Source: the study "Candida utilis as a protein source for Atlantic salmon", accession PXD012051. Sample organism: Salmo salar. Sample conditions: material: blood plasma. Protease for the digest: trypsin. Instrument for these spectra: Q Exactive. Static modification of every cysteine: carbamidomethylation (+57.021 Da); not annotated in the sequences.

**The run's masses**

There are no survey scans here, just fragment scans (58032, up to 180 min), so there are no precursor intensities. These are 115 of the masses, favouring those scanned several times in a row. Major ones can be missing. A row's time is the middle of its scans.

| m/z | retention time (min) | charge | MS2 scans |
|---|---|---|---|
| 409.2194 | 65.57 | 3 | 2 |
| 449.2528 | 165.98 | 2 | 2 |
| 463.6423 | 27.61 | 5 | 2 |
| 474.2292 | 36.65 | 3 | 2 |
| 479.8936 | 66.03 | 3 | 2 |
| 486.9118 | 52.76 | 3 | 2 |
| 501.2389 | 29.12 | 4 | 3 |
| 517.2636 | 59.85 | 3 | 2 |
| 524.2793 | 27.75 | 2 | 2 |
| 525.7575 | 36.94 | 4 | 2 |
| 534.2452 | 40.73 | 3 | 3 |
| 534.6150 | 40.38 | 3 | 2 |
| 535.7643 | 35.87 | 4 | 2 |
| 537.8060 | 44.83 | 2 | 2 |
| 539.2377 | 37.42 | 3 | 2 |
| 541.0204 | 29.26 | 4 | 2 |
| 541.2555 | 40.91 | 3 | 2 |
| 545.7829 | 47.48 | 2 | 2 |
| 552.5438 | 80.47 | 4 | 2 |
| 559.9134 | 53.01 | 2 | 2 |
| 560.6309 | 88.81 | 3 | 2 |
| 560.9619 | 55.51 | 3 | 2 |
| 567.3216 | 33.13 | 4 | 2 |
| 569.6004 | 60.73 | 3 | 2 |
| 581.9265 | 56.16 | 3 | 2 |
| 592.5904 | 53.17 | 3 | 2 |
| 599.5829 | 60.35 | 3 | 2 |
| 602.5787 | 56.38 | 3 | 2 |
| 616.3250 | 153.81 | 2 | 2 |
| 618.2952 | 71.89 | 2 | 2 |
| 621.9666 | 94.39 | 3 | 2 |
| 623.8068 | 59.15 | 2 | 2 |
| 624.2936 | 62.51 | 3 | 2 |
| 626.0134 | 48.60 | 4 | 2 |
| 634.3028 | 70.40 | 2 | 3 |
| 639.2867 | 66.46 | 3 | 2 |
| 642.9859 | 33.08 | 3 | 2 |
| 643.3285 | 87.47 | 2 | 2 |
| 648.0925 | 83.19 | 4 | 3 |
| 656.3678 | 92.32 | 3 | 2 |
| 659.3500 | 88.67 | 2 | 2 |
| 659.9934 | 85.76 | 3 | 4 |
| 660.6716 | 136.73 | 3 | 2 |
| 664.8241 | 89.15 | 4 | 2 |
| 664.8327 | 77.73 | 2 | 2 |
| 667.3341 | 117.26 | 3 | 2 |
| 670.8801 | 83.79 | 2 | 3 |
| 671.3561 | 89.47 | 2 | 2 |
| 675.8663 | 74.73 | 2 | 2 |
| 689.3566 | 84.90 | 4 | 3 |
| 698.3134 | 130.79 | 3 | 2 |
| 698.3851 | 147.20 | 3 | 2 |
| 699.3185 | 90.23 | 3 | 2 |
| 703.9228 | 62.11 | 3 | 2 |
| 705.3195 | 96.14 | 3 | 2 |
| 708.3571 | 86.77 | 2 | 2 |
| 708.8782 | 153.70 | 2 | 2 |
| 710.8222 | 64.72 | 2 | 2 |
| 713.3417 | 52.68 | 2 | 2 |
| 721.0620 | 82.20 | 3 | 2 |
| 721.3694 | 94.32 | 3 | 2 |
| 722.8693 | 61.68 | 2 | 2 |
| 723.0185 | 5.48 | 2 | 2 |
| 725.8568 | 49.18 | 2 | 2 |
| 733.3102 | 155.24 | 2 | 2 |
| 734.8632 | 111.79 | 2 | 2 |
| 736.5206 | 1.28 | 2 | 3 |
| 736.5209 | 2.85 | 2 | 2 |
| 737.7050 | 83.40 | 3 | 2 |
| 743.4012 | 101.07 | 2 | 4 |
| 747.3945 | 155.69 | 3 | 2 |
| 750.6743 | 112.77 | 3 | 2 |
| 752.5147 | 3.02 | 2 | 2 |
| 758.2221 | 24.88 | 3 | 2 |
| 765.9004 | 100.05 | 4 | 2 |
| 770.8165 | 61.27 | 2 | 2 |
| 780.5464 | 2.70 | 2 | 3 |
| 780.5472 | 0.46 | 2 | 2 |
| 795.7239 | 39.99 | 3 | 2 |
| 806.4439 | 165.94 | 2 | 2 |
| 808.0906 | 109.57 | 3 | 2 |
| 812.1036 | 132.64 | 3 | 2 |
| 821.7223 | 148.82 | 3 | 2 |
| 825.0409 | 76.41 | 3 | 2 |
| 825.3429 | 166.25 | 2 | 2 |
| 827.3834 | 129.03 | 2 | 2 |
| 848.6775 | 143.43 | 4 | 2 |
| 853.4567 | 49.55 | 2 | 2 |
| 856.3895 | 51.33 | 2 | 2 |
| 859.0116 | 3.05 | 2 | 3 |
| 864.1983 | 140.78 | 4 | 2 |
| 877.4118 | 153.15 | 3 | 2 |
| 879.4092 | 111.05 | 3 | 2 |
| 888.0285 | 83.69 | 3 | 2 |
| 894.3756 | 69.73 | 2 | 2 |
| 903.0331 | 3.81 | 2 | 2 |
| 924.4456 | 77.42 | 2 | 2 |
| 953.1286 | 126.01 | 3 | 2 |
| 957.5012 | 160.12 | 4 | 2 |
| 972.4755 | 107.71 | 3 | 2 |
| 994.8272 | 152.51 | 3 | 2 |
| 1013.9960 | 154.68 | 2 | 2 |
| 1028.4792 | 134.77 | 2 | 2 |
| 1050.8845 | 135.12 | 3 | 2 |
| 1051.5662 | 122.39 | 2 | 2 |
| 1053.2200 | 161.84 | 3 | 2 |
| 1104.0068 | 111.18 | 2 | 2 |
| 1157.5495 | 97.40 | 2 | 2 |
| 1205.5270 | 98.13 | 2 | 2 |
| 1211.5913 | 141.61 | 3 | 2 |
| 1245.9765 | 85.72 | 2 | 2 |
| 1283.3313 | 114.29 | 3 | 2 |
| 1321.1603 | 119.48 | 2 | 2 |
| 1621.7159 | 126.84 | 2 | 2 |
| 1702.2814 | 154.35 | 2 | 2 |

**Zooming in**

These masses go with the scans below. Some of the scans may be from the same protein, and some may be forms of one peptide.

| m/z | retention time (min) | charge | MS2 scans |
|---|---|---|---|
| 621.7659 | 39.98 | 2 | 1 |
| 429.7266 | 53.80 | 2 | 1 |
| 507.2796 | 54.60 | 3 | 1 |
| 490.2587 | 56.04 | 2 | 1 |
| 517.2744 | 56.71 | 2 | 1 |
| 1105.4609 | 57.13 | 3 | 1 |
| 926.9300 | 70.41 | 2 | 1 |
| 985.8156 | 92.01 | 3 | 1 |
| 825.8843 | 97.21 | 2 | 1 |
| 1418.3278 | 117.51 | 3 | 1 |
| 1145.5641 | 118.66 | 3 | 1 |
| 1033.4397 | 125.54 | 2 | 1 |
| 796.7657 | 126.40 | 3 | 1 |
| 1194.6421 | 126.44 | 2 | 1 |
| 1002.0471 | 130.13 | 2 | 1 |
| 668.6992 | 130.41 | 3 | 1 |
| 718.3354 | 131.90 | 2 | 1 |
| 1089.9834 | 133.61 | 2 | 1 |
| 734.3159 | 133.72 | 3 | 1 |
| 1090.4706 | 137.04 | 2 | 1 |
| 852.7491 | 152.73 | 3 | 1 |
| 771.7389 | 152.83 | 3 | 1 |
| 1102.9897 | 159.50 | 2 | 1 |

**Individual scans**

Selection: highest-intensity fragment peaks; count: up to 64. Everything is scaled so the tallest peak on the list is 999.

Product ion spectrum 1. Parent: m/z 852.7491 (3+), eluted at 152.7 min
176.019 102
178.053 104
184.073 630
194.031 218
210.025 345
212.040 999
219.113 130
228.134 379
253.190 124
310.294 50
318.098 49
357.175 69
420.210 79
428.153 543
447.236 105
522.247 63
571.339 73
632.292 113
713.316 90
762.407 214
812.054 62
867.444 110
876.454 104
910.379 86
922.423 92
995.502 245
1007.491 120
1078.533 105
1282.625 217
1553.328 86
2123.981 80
Interpreted peaks:
* 762.407 = y6
* 876.454 = y7
* 1007.491 = y8
* 1078.533 = y9
* 632.292 = b5
* 910.379 = b7
Peptide call: MMQQLYDLVLNEAMNTNTWLK
ID confidence: highly likely, 90%

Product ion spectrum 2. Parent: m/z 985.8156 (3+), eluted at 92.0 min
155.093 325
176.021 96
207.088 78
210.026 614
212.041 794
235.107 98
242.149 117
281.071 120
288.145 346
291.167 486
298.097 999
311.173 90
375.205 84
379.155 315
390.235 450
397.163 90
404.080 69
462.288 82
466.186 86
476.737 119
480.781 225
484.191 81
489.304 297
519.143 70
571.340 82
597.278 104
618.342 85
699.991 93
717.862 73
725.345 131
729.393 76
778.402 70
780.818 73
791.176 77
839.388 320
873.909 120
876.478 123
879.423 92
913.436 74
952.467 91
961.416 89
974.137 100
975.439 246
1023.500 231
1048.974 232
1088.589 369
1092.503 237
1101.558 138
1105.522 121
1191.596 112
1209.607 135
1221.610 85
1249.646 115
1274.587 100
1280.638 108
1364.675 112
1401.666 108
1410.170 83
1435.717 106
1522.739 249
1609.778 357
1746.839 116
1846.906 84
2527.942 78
Interpreted peaks:
* 291.167 = y3
* 390.235 = y4
* 489.304 = y5
* 618.342 = y6
* 1249.646 = y11
* 1364.675 = y12
* 1435.717 = y13
* 1522.739 = y14
* 1609.778 = y15
* 1746.839 = y16
* 873.909 = y16 2+
* 298.097 = b2
* 397.163 = b3
* 484.191 = b4
* 597.278 = b5
* 725.345 = b7
* 839.388 = b8
* 952.467 = b9
* 476.737 = b9 2+
* 1023.500 = b10
* 1209.607 = b12
* 975.439 = b19 2+
* 1048.974 = b20 2+
* 1105.522 = b21 2+
* 379.155 = b3-H2O
* 466.186 = b4-H2O
* 1191.596 = b12-H2O
* 1274.587 = b24-H2O 2+
* 242.149 = int. LQ
Peptide call: HCVSLGANLASVHSSADDQFLQEVVGSK
ID confidence: almost certain, 99%

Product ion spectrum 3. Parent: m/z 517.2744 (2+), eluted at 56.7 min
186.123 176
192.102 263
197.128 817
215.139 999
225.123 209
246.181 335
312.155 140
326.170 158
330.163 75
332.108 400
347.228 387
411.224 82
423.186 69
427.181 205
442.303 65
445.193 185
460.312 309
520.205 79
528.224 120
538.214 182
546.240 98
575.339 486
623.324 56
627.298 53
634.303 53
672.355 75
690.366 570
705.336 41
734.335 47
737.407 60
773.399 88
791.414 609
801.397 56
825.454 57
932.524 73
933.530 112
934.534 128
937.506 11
Interpreted peaks:
* 246.181 = y2
* 347.228 = y3
* 460.312 = y4
* 575.339 = y5
* 690.366 = y6
* 791.414 = y7
* 442.303 = y4-H2O
* 672.355 = y6-H2O
* 773.399 = y7-H2O
* 225.123 = b2-H2O
* 326.170 = b3-H2O
* 215.139 = a2
* 312.155 = int. LTD-H2O
* 330.163 = int. LTD
* 332.108 = int. TDD
* 445.193 = int. LTDD
Peptide call: ELTDDLTVK
ID confidence: almost certain, 99%

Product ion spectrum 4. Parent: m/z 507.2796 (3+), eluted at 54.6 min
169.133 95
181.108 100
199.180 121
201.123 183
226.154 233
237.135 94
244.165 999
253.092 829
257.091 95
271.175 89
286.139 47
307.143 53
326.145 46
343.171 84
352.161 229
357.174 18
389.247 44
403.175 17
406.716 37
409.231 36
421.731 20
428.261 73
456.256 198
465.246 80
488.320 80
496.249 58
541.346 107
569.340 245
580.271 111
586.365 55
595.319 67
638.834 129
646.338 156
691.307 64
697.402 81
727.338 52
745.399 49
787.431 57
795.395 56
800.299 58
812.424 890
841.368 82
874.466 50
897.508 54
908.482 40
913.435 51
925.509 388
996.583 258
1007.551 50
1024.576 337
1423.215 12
Interpreted peaks:
* 244.165 = y2
* 496.249 = y4
* 595.319 = y5
* 343.171 = b3
* 456.256 = b4
* 569.340 = b5
* 697.402 = b6
* 812.424 = b7
* 406.716 = b7 2+
* 925.509 = b8
* 1024.576 = b9
* 638.834 = b11 2+
* 226.154 = y2-H2O
* 326.145 = b3-NH3
* 795.395 = b7-NH3
* 908.482 = b8-NH3
* 1007.551 = b9-NH3
* 428.261 = a4
* 541.346 = a5
* 897.508 = a8
* 996.583 = a9
* 237.135 = int. VH
* 253.092 = int. HD
* 352.161 = int. VHD
* 357.174 = int. LQD
* 465.246 = int. DLVH
Peptide call: GRELLQDLVHDPK
ID confidence: almost certain, 99%

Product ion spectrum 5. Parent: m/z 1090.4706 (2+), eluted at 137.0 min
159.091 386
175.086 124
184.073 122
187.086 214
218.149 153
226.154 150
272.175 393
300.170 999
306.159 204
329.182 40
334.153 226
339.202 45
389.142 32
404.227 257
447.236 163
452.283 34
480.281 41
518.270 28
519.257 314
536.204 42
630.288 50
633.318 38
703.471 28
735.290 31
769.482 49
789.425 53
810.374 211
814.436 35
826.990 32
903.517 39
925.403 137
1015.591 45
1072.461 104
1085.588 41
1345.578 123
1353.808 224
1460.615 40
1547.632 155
Interpreted peaks:
* 218.149 = y2
* 404.227 = y3
* 519.257 = y4
* 810.374 = y6
* 925.403 = y7
* 1072.461 = y8
* 1345.578 = y11
* 1460.615 = y12
* 1547.632 = y13
* 300.170 = b2
* 447.236 = b3
* 633.318 = b4
* 630.288 = y5-NH3
* 272.175 = a2
* 306.159 = int. WF-CO
* 334.153 = int. WF
* 389.142 = int. WSD
* 159.091 = imm. W
Peptide call: LWFWSDGSEFDYQN(deam)WAK
ID confidence: highly likely, 95%

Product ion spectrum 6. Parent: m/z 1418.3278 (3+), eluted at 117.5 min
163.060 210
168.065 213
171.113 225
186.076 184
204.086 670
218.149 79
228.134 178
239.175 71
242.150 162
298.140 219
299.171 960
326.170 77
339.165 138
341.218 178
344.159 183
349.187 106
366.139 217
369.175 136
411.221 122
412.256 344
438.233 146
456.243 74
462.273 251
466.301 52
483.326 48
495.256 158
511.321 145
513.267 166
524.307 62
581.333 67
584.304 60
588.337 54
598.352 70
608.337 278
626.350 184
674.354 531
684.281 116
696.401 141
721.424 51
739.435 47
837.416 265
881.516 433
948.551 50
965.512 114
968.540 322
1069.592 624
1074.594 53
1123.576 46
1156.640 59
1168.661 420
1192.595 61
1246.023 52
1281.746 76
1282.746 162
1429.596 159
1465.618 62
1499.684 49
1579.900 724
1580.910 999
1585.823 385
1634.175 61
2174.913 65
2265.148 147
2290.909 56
Interpreted peaks:
* 218.149 = y2
* 349.187 = y3
* 462.273 = y4
* 674.354 = y6
* 837.416 = y7
* 965.512 = y8
Peptide call: DVIGGGLIQVQVQEPAEAAGDYCTSYTDCSTKYPDLMAK as its M+2 isotope
ID confidence: about even, 55%

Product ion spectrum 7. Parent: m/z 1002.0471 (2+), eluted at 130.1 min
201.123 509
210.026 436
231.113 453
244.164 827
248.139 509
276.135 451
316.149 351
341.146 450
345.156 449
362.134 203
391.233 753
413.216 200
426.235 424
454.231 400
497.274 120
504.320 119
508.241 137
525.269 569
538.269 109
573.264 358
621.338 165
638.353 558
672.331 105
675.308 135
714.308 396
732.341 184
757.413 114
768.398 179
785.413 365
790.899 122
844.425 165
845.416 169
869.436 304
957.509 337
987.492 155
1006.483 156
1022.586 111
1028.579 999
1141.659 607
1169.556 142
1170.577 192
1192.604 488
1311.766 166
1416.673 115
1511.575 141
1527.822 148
Interpreted peaks:
* 244.164 = y2
* 391.233 = y3
* 504.320 = y4
* 1028.579 = y9
* 1141.659 = y10
* 1311.766 = y12
* 1527.822 = y14
* 276.135 = b2
* 345.156 = b3-H2O
* 573.264 = b5-H2O
* 675.308 = b6-NH3
* 844.425 = b8-H2O
* 845.416 = b8-NH3
* 957.509 = b9-H2O
* 248.139 = a2
* 201.123 = int. SL
* 316.149 = int. SLD
* 341.146 = int. PEN
* 454.231 = int. LPEN
* 525.269 = int. PENIA
* 638.353 = int. PENIAI
Peptide call: QFSLDTGILPENIAIFPK
ID confidence: highly likely, 90%

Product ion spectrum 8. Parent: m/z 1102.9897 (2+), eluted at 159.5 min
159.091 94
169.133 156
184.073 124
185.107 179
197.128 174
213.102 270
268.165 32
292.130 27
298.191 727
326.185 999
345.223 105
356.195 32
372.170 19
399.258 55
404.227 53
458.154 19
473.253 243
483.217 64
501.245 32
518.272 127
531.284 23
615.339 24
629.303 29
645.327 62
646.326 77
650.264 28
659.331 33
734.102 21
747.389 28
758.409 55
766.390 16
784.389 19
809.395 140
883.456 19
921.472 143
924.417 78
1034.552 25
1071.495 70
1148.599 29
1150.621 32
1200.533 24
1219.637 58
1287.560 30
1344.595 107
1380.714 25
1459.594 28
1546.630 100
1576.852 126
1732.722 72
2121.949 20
Interpreted peaks:
* 404.227 = y3
* 518.272 = y4
* 646.326 = y5
* 809.395 = y6
* 924.417 = y7
* 1071.495 = y8
* 1200.533 = y9
* 1287.560 = y10
* 1344.595 = y11
* 1459.594 = y12
* 1546.630 = y13
* 1732.722 = y14
* 326.185 = b2
* 473.253 = b3
* 659.331 = b4
* 501.245 = y4-NH3
* 629.303 = y5-NH3
* 298.191 = a2
* 292.130 = int. YQ
* 159.091 = imm. W
Peptide call: (+26)-LWFWSDGSEFDYQNWAK
ID confidence: highly likely, 85%

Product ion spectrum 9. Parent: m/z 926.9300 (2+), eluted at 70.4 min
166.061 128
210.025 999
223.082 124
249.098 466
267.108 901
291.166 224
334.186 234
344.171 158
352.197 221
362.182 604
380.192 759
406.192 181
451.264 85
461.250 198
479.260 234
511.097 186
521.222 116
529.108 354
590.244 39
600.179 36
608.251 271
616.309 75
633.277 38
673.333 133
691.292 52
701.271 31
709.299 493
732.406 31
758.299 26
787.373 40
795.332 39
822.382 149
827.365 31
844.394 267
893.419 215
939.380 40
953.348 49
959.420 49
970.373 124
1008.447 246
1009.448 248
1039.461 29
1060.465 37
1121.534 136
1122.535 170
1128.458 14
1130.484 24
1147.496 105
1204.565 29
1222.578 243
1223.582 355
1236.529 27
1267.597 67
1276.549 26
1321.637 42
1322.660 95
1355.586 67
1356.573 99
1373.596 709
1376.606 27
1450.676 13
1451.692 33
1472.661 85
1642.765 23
Interpreted peaks: no ion series assigned
Peptide call: none found

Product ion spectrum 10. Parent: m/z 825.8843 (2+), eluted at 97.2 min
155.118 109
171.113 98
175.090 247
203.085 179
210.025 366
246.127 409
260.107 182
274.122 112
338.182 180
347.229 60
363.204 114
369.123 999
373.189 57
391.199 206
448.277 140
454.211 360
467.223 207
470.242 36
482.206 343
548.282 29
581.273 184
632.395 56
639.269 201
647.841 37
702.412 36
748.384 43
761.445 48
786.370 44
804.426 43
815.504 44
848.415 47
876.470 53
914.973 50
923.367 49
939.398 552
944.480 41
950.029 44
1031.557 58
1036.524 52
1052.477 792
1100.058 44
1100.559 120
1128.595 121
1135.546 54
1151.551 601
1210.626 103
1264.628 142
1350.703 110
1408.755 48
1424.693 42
Interpreted peaks:
* 338.182 = y2
* 467.223 = y3
* 639.269 = y5
* 939.398 = y7
* 1052.477 = y8
* 1151.551 = y9
* 1264.628 = y10
* 369.123 = b3-H2O
* 482.206 = b4-H2O
* 581.273 = b5-H2O
* 246.127 = int. CI-CO
* 274.122 = int. CI
* 373.189 = int. CIV
* 470.242 = int. PCIV
Peptide call: EPCIVINWGDEYR
ID confidence: almost certain, 99%

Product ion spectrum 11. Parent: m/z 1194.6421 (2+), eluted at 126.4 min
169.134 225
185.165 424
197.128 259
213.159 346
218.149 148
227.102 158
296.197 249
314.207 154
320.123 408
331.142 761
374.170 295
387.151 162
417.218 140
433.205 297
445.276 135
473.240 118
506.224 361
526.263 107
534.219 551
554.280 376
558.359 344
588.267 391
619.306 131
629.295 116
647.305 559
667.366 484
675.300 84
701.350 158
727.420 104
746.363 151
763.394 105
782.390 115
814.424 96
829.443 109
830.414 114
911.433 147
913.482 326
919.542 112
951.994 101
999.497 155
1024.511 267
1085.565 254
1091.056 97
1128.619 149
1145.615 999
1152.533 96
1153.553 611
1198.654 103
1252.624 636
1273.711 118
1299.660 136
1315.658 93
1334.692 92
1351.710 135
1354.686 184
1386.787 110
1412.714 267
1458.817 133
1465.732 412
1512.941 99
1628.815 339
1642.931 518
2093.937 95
Interpreted peaks:
* 218.149 = y2
* 445.276 = y4
* 558.359 = y5
* 1145.615 = y10
* 1273.711 = y11
* 1386.787 = y12
* 1642.931 = y16
* 387.151 = b4
* 534.219 = b5
* 647.305 = b6
* 746.363 = b7
* 1128.619 = y22-NH3 2+
* 629.295 = b6-H2O
* 506.224 = a5
* 619.306 = a6
* 320.123 = int. DGF
* 374.170 = int. PEF
* 433.205 = int. DGFL
* 473.240 = int. PEFV
* 588.267 = int. PEFVD
* 701.350 = int. PEFVDI
Peptide call: DVDGFLVGGAALKPEFVDIINAK
ID confidence: almost certain, 99%

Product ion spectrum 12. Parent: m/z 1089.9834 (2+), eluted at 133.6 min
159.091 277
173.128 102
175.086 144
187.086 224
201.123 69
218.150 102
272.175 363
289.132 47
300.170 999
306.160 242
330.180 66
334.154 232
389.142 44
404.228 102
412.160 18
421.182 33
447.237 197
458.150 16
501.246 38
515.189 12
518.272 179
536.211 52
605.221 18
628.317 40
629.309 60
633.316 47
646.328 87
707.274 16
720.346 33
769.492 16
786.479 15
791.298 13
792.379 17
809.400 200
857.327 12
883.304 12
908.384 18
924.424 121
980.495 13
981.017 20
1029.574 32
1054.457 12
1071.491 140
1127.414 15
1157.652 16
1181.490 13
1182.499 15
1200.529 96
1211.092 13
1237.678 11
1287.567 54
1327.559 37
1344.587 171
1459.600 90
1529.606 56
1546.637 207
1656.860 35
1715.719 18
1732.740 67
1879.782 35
Compared with scan 5, the neutral mass is about 0.97 Da lighter. Shared peaks include scan 5's b2, b3, b4, y2 and y3. Moved by the same mass: scan 5's y4 to 518.272, y6 to 809.400, y7 to 924.424, y8 to 1071.491, y11 to 1344.587.
Interpreted peaks:
* 218.150 = y2
* 404.228 = y3
* 518.272 = y4
* 646.328 = y5
* 809.400 = y6
* 924.424 = y7
* 1071.491 = y8
* 1200.529 = y9
* 1287.567 = y10
* 1344.587 = y11
* 1459.600 = y12
* 1546.637 = y13
* 1732.740 = y14
* 1879.782 = y15
* 300.170 = b2
* 447.237 = b3
* 633.316 = b4
* 720.346 = b5
* 201.123 = y2-NH3
* 501.246 = y4-NH3
* 629.309 = y5-NH3
* 792.379 = y6-NH3
* 1054.457 = y8-NH3
* 1182.499 = y9-H2O
* 1327.559 = y11-NH3
* 1529.606 = y13-NH3
* 1715.719 = y14-NH3
* 272.175 = a2
* 306.160 = int. WF-CO
* 334.154 = int. WF
* 389.142 = int. WSD
* 536.211 = int. FWSD
* 159.091 = imm. W
Peptide call: LWFWSDGSEFDYQNWAK
ID confidence: almost certain, 99%

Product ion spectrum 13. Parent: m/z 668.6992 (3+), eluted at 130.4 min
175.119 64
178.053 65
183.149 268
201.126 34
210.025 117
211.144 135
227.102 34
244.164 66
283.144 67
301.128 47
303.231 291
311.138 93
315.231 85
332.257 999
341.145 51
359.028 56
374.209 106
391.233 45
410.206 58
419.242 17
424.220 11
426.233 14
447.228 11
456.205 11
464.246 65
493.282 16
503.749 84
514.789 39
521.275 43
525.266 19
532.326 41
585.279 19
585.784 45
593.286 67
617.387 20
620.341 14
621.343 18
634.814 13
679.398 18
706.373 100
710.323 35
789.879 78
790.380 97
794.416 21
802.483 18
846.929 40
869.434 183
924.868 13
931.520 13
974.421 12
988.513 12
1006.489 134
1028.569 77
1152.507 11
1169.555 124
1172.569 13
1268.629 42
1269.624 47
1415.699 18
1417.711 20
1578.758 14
Interpreted peaks:
* 244.164 = y2
* 391.233 = y3
* 802.483 = y7
* 931.520 = y8
* 1028.569 = y9
* 514.789 = y9 2+
* 374.209 = y3-NH3
Peptide call: QFSLDTGILPENIAIFPK as its M+1 isotope
ID confidence: about even, 60%

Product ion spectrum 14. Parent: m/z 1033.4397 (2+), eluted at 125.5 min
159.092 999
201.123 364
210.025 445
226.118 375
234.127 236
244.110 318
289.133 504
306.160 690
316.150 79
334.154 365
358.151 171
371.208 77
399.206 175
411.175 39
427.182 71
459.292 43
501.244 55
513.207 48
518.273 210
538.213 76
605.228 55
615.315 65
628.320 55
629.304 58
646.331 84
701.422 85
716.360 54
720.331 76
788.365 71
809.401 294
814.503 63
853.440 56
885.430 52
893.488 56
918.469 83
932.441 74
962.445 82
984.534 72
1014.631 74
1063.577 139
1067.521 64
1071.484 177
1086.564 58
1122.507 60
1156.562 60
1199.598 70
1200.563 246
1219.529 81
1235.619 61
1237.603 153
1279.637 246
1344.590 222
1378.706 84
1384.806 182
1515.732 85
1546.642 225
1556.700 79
Compared with scan 12, this peptide measures about 113.09 Da lighter. Shared peaks include that scan's y4, y5, y6, y8, y11 and y13. Shifted by that mass: that scan's b3 to 334.154 (b2 here).
Interpreted peaks:
* 518.273 = y4
* 646.331 = y5
* 809.401 = y6
* 1071.484 = y8
* 1344.590 = y11
* 1546.642 = y13
* 334.154 = b2
* 201.123 = y2-NH3
* 501.244 = y4-NH3
* 629.304 = y5-NH3
* 316.150 = b2-H2O
* 306.160 = a2
* 159.092 = imm. W
Peptide call: WFWSDGSEFDYQNWAK
ID confidence: highly likely, 90%

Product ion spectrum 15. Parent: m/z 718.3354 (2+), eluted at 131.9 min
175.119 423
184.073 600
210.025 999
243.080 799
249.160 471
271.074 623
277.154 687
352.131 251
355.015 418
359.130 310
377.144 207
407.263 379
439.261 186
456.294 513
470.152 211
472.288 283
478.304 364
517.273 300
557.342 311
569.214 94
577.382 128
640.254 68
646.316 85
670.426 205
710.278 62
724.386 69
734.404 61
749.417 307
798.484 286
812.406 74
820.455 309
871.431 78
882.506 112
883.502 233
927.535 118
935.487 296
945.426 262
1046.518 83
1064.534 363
Interpreted peaks: no ion series assigned
Peptide call: none found

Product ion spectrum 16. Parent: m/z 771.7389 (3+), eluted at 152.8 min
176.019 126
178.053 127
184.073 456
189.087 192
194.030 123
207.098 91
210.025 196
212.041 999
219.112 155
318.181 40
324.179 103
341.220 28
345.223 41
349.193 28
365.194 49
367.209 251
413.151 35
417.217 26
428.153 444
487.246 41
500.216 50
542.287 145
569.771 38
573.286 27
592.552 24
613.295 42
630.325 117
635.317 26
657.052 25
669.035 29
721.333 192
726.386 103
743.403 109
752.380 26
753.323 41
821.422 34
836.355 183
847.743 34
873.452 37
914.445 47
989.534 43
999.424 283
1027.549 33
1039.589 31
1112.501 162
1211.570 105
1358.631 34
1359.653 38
Interpreted peaks:
* 345.223 = y3
* 721.333 = y6
* 836.355 = y7
* 999.424 = y8
* 500.216 = y8 2+
* 1112.501 = y9
* 1211.570 = y10
* 1358.631 = y11
Peptide call: IVPYAANLLFVLYDCSEGLR
ID confidence: highly likely, 90%

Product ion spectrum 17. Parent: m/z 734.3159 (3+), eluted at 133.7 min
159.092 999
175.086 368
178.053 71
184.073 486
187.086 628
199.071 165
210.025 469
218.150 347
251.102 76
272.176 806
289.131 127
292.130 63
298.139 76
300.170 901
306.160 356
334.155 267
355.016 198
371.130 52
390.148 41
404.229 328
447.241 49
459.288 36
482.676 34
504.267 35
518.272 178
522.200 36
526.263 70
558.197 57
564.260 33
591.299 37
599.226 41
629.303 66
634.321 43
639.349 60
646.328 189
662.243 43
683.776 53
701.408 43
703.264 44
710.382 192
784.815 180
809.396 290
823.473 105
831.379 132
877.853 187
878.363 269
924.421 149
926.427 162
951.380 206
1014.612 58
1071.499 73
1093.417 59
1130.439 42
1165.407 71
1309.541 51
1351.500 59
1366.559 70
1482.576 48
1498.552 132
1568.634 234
Compared with scan 12, the neutral mass is about 21.97 Da heavier. Shared peaks include that scan's b3, y2, y3, y4, y5, y6, y7 and y8. Shifted by that mass: scan 12's y10 to 1309.541, y11 to 1366.559, y13 to 1568.634.
Interpreted peaks:
* 218.150 = y2
* 404.229 = y3
* 518.272 = y4
* 646.328 = y5
* 809.396 = y6
* 924.421 = y7
* 1071.499 = y8
* 1309.541 = y10
* 1366.559 = y11
* 683.776 = y11 2+
* 1568.634 = y13
* 784.815 = y13 2+
* 877.853 = y14 2+
* 951.380 = y15 2+
* 300.170 = b2
* 447.241 = b3
* 1130.439 = b9
* 629.303 = y5-NH3
* 272.176 = a2
* 292.130 = int. YQ
* 306.160 = int. WF-CO
* 334.155 = int. WF
* 159.092 = imm. W
Peptide call: LWFWSDGSEFDYQNWAK and a sodium ion in place of a proton (+21.982 Da), position not fixed by the fragments
ID confidence: highly likely, 90%

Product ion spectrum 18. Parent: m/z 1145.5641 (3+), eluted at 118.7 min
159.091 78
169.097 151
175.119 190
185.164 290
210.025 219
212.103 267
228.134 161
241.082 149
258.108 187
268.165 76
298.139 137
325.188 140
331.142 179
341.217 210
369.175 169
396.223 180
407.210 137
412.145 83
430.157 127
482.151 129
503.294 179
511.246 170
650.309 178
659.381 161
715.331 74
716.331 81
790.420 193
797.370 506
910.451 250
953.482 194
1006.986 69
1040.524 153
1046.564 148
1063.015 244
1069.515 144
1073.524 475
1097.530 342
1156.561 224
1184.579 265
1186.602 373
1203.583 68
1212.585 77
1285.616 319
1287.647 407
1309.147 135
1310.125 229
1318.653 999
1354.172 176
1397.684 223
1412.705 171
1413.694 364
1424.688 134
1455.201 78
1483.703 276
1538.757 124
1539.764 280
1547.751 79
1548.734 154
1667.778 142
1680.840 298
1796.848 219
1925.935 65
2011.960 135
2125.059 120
Interpreted peaks:
* 175.119 = y1
* 407.210 = y3
* 650.309 = y5
* 797.370 = y6
* 910.451 = y7
* 1073.524 = y8
* 1186.602 = y9
* 1287.647 = y10
* 1424.688 = y11
* 1538.757 = y12
* 1667.778 = y13
* 1796.848 = y14
* 2011.960 = y16
* 2125.059 = y17
* 1063.015 = y17 2+
* 1212.585 = y20 2+
* 1547.751 = y27 2+
* 341.217 = b3
* 1203.583 = y20-H2O 2+
* 1309.147 = y22-H2O 2+
* 1412.705 = b26-H2O 2+
* 185.164 = a2
* 325.188 = int. PNI
* 396.223 = int. APNI
* 430.157 = int. QEGD
* 511.246 = int. PNIAD
* 159.091 = imm. W
Peptide call: VLQEGDSAPNIADLSKEENHTLYIFGWMTR
ID confidence: almost certain, 99%

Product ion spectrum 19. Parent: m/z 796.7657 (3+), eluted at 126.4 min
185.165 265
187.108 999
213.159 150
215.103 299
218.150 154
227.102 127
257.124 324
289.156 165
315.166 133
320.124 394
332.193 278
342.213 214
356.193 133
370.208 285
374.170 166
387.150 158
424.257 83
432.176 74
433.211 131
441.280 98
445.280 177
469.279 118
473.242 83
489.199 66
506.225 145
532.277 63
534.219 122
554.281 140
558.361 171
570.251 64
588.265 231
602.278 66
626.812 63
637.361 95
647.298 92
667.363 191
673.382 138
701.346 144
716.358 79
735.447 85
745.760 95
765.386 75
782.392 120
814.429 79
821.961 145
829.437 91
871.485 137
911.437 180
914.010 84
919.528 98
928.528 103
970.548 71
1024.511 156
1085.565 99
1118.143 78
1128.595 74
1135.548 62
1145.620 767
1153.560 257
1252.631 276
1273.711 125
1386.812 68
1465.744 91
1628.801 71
Same neutral mass as scan 11, at another charge and at about the same time. The peaks in common include scan 11's b4, b5, b6, y2, y4, y5, y10 and y11.
Interpreted peaks:
* 218.150 = y2
* 332.193 = y3
* 445.280 = y4
* 558.361 = y5
* 673.382 = y6
* 919.528 = y8
* 1145.620 = y10
* 1273.711 = y11
* 637.361 = y11 2+
* 821.961 = y16 2+
* 215.103 = b2
* 387.150 = b4
* 534.219 = b5
* 647.298 = b6
* 315.166 = y3-NH3
* 1128.595 = y10-NH3
* 187.108 = a2
* 506.225 = a5
* 185.165 = int. LV-CO
* 213.159 = int. LV
* 227.102 = int. PE
* 257.124 = int. GGAA
* 320.124 = int. DGF
* 374.170 = int. PEF
* 433.211 = int. DGFL
* 473.242 = int. PEFV
* 588.265 = int. PEFVD
* 701.346 = int. PEFVDI
Peptide call: DVDGFLVGGAALKPEFVDIINAK
ID confidence: almost certain, 99%

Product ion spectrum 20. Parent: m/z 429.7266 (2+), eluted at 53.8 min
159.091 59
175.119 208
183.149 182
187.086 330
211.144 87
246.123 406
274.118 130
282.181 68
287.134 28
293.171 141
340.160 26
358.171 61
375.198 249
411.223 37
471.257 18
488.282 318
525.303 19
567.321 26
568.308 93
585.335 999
Interpreted peaks:
* 175.119 = y1
* 375.198 = y3
* 488.282 = y4
* 585.335 = y5
* 293.171 = y5 2+
* 274.118 = b2
* 287.134 = y2-NH3
* 358.171 = y3-NH3
* 471.257 = y4-NH3
* 567.321 = y5-H2O
* 568.308 = y5-NH3
* 246.123 = a2
* 183.149 = int. PL-CO
* 211.144 = int. PL
* 282.181 = int. PLA
* 411.223 = int. PLAE
* 159.091 = imm. W
Peptide call: SWPLAER
ID confidence: more likely than not, 75%

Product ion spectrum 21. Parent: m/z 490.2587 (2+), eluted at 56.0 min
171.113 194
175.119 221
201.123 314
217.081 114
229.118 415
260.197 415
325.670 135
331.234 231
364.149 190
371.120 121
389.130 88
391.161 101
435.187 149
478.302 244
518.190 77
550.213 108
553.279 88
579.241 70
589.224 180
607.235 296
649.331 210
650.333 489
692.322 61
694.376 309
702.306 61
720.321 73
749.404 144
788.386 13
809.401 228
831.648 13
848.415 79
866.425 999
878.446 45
Interpreted peaks:
* 260.197 = y2
* 331.234 = y3
* 478.302 = y4
* 694.376 = y6
* 809.401 = y7
* 866.425 = y8
* 171.113 = b2
* 720.321 = b7
* 848.415 = y8-H2O
* 702.306 = b7-H2O
* 692.322 = a7
* 217.081 = int. SE
* 364.149 = int. SEF
* 389.130 = int. GDSE
* 435.187 = int. SEFA
Peptide call: IGDSEFAIK
ID confidence: almost certain, 99%

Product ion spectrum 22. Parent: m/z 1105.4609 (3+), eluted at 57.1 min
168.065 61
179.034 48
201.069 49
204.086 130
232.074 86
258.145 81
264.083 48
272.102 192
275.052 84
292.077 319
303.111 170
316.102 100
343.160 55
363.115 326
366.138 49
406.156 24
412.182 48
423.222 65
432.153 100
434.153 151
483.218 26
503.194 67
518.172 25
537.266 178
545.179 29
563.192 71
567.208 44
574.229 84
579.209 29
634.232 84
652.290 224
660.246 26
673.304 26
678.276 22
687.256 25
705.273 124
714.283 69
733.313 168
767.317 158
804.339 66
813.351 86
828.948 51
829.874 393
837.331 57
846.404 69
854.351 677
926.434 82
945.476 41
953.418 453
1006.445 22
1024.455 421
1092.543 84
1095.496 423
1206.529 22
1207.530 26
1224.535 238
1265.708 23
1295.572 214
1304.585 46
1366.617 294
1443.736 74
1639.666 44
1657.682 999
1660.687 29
Interpreted peaks: no ion series assigned
Peptide call: none found

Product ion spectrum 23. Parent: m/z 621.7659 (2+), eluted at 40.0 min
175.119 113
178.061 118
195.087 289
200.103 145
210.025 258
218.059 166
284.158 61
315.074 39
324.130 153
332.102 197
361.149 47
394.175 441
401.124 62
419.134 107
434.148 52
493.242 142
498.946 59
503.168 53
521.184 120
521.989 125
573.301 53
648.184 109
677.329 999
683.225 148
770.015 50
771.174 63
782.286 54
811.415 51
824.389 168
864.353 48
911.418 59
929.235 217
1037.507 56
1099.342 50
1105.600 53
Interpreted peaks:
* 394.175 = y3
* 493.242 = y4
* 677.329 = y6
* 824.389 = y7
* 218.059 = b2
* 332.102 = b3
* 419.134 = b4
* 315.074 = b3-NH3
* 401.124 = b4-H2O
* 284.158 = int. PSV
Peptide call: CGNSFPSVCSK
ID confidence: almost certain, 99%

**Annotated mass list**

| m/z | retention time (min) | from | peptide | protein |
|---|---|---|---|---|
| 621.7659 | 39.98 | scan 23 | CGNSFPSVCSK | ssl-2 |
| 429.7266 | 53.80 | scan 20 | SWPLAER (uncertain) | ssl-2, if the peptide is right |
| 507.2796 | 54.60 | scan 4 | GRELLQDLVHDPK | Protein LEG1 homolog (A0A1S3M9N9) |
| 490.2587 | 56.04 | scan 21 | IGDSEFAIK | APOC1 |
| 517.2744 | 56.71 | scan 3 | ELTDDLTVK | APOC1 |
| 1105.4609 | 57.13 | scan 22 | not assigned | - |
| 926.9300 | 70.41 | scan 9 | not assigned | - |
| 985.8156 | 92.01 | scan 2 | HCVSLGANLASVHSSADDQFLQEVVGSK | ssl-2 |
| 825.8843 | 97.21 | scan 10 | EPCIVINWGDEYR | ssl-2 |
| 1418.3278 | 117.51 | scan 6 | DVIGGGLIQVQVQEPAEAAGDYCTSYTDCSTKYPDLMAK as its M+2 isotope (uncertain) | Protein LEG1 homolog (A0A1S3M9N9), if the peptide is right |
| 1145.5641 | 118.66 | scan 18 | VLQEGDSAPNIADLSKEENHTLYIFGWMTR | Protein LEG1 homolog (A0A1S3M9N9) |
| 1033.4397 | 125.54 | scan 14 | WFWSDGSEFDYQNWAK | ssl-2 |
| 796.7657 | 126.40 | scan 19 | DVDGFLVGGAALKPEFVDIINAK | Triosephosphate isomerase (A0A1S3P5Q0) |
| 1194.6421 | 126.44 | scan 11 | DVDGFLVGGAALKPEFVDIINAK | Triosephosphate isomerase (A0A1S3P5Q0) |
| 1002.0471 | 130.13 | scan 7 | QFSLDTGILPENIAIFPK | LIPO |
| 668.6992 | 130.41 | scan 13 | QFSLDTGILPENIAIFPK as its M+1 isotope (uncertain) | LIPO, if the peptide is right |
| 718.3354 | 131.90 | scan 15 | not assigned | - |
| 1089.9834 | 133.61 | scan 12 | LWFWSDGSEFDYQNWAK | ssl-2 |
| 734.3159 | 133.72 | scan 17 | LWFWSDGSEFDYQNWAK with a sodium ion in place of a proton (+21.982 Da); the site is not settled | ssl-2 |
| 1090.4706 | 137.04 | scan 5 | LWFWSDGSEFDYQN(deam)WAK | ssl-2 |
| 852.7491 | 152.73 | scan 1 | MMQQLYDLVLNEAMNTNTWLK | Multiple inositol polyphosphate phosphatase 1 (A0A1S3NE73) |
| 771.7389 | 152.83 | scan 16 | IVPYAANLLFVLYDCSEGLR | Multiple inositol polyphosphate phosphatase 1 (A0A1S3NE73) |
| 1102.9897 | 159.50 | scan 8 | (+26)-LWFWSDGSEFDYQNWAK | ssl-2 |

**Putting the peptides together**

- Scans 1 and 16: 2 peptides of Multiple inositol polyphosphate phosphatase 1 (LOC106578953, A0A1S3NE73). These scans cover residues 98-118 and 391-410 of its 461 residues.
- Scans 2, 5, 8, 10, 12, 14, 17 and 23: 5 peptides of Serum lectin isoform 1 precursor isoform X1 (ssl-2, A0ABM3E246). These scans cover residues 81-108, 127-143, 153-165 and 171-181 of its 189 residues. Scan 20 may belong here too.
- Scans 3 and 21: 2 peptides of Apolipoprotein C-I (APOC1, B5XE16). These scans cover residues 40-48 and 56-64 of its 88 residues.
- Scans 4 and 18: 2 peptides of Protein LEG1 homolog (LOC106571352, A0A1S3M9N9). These scans cover residues 274-303 and 329-341 of its 358 residues. Scan 6 may belong here too.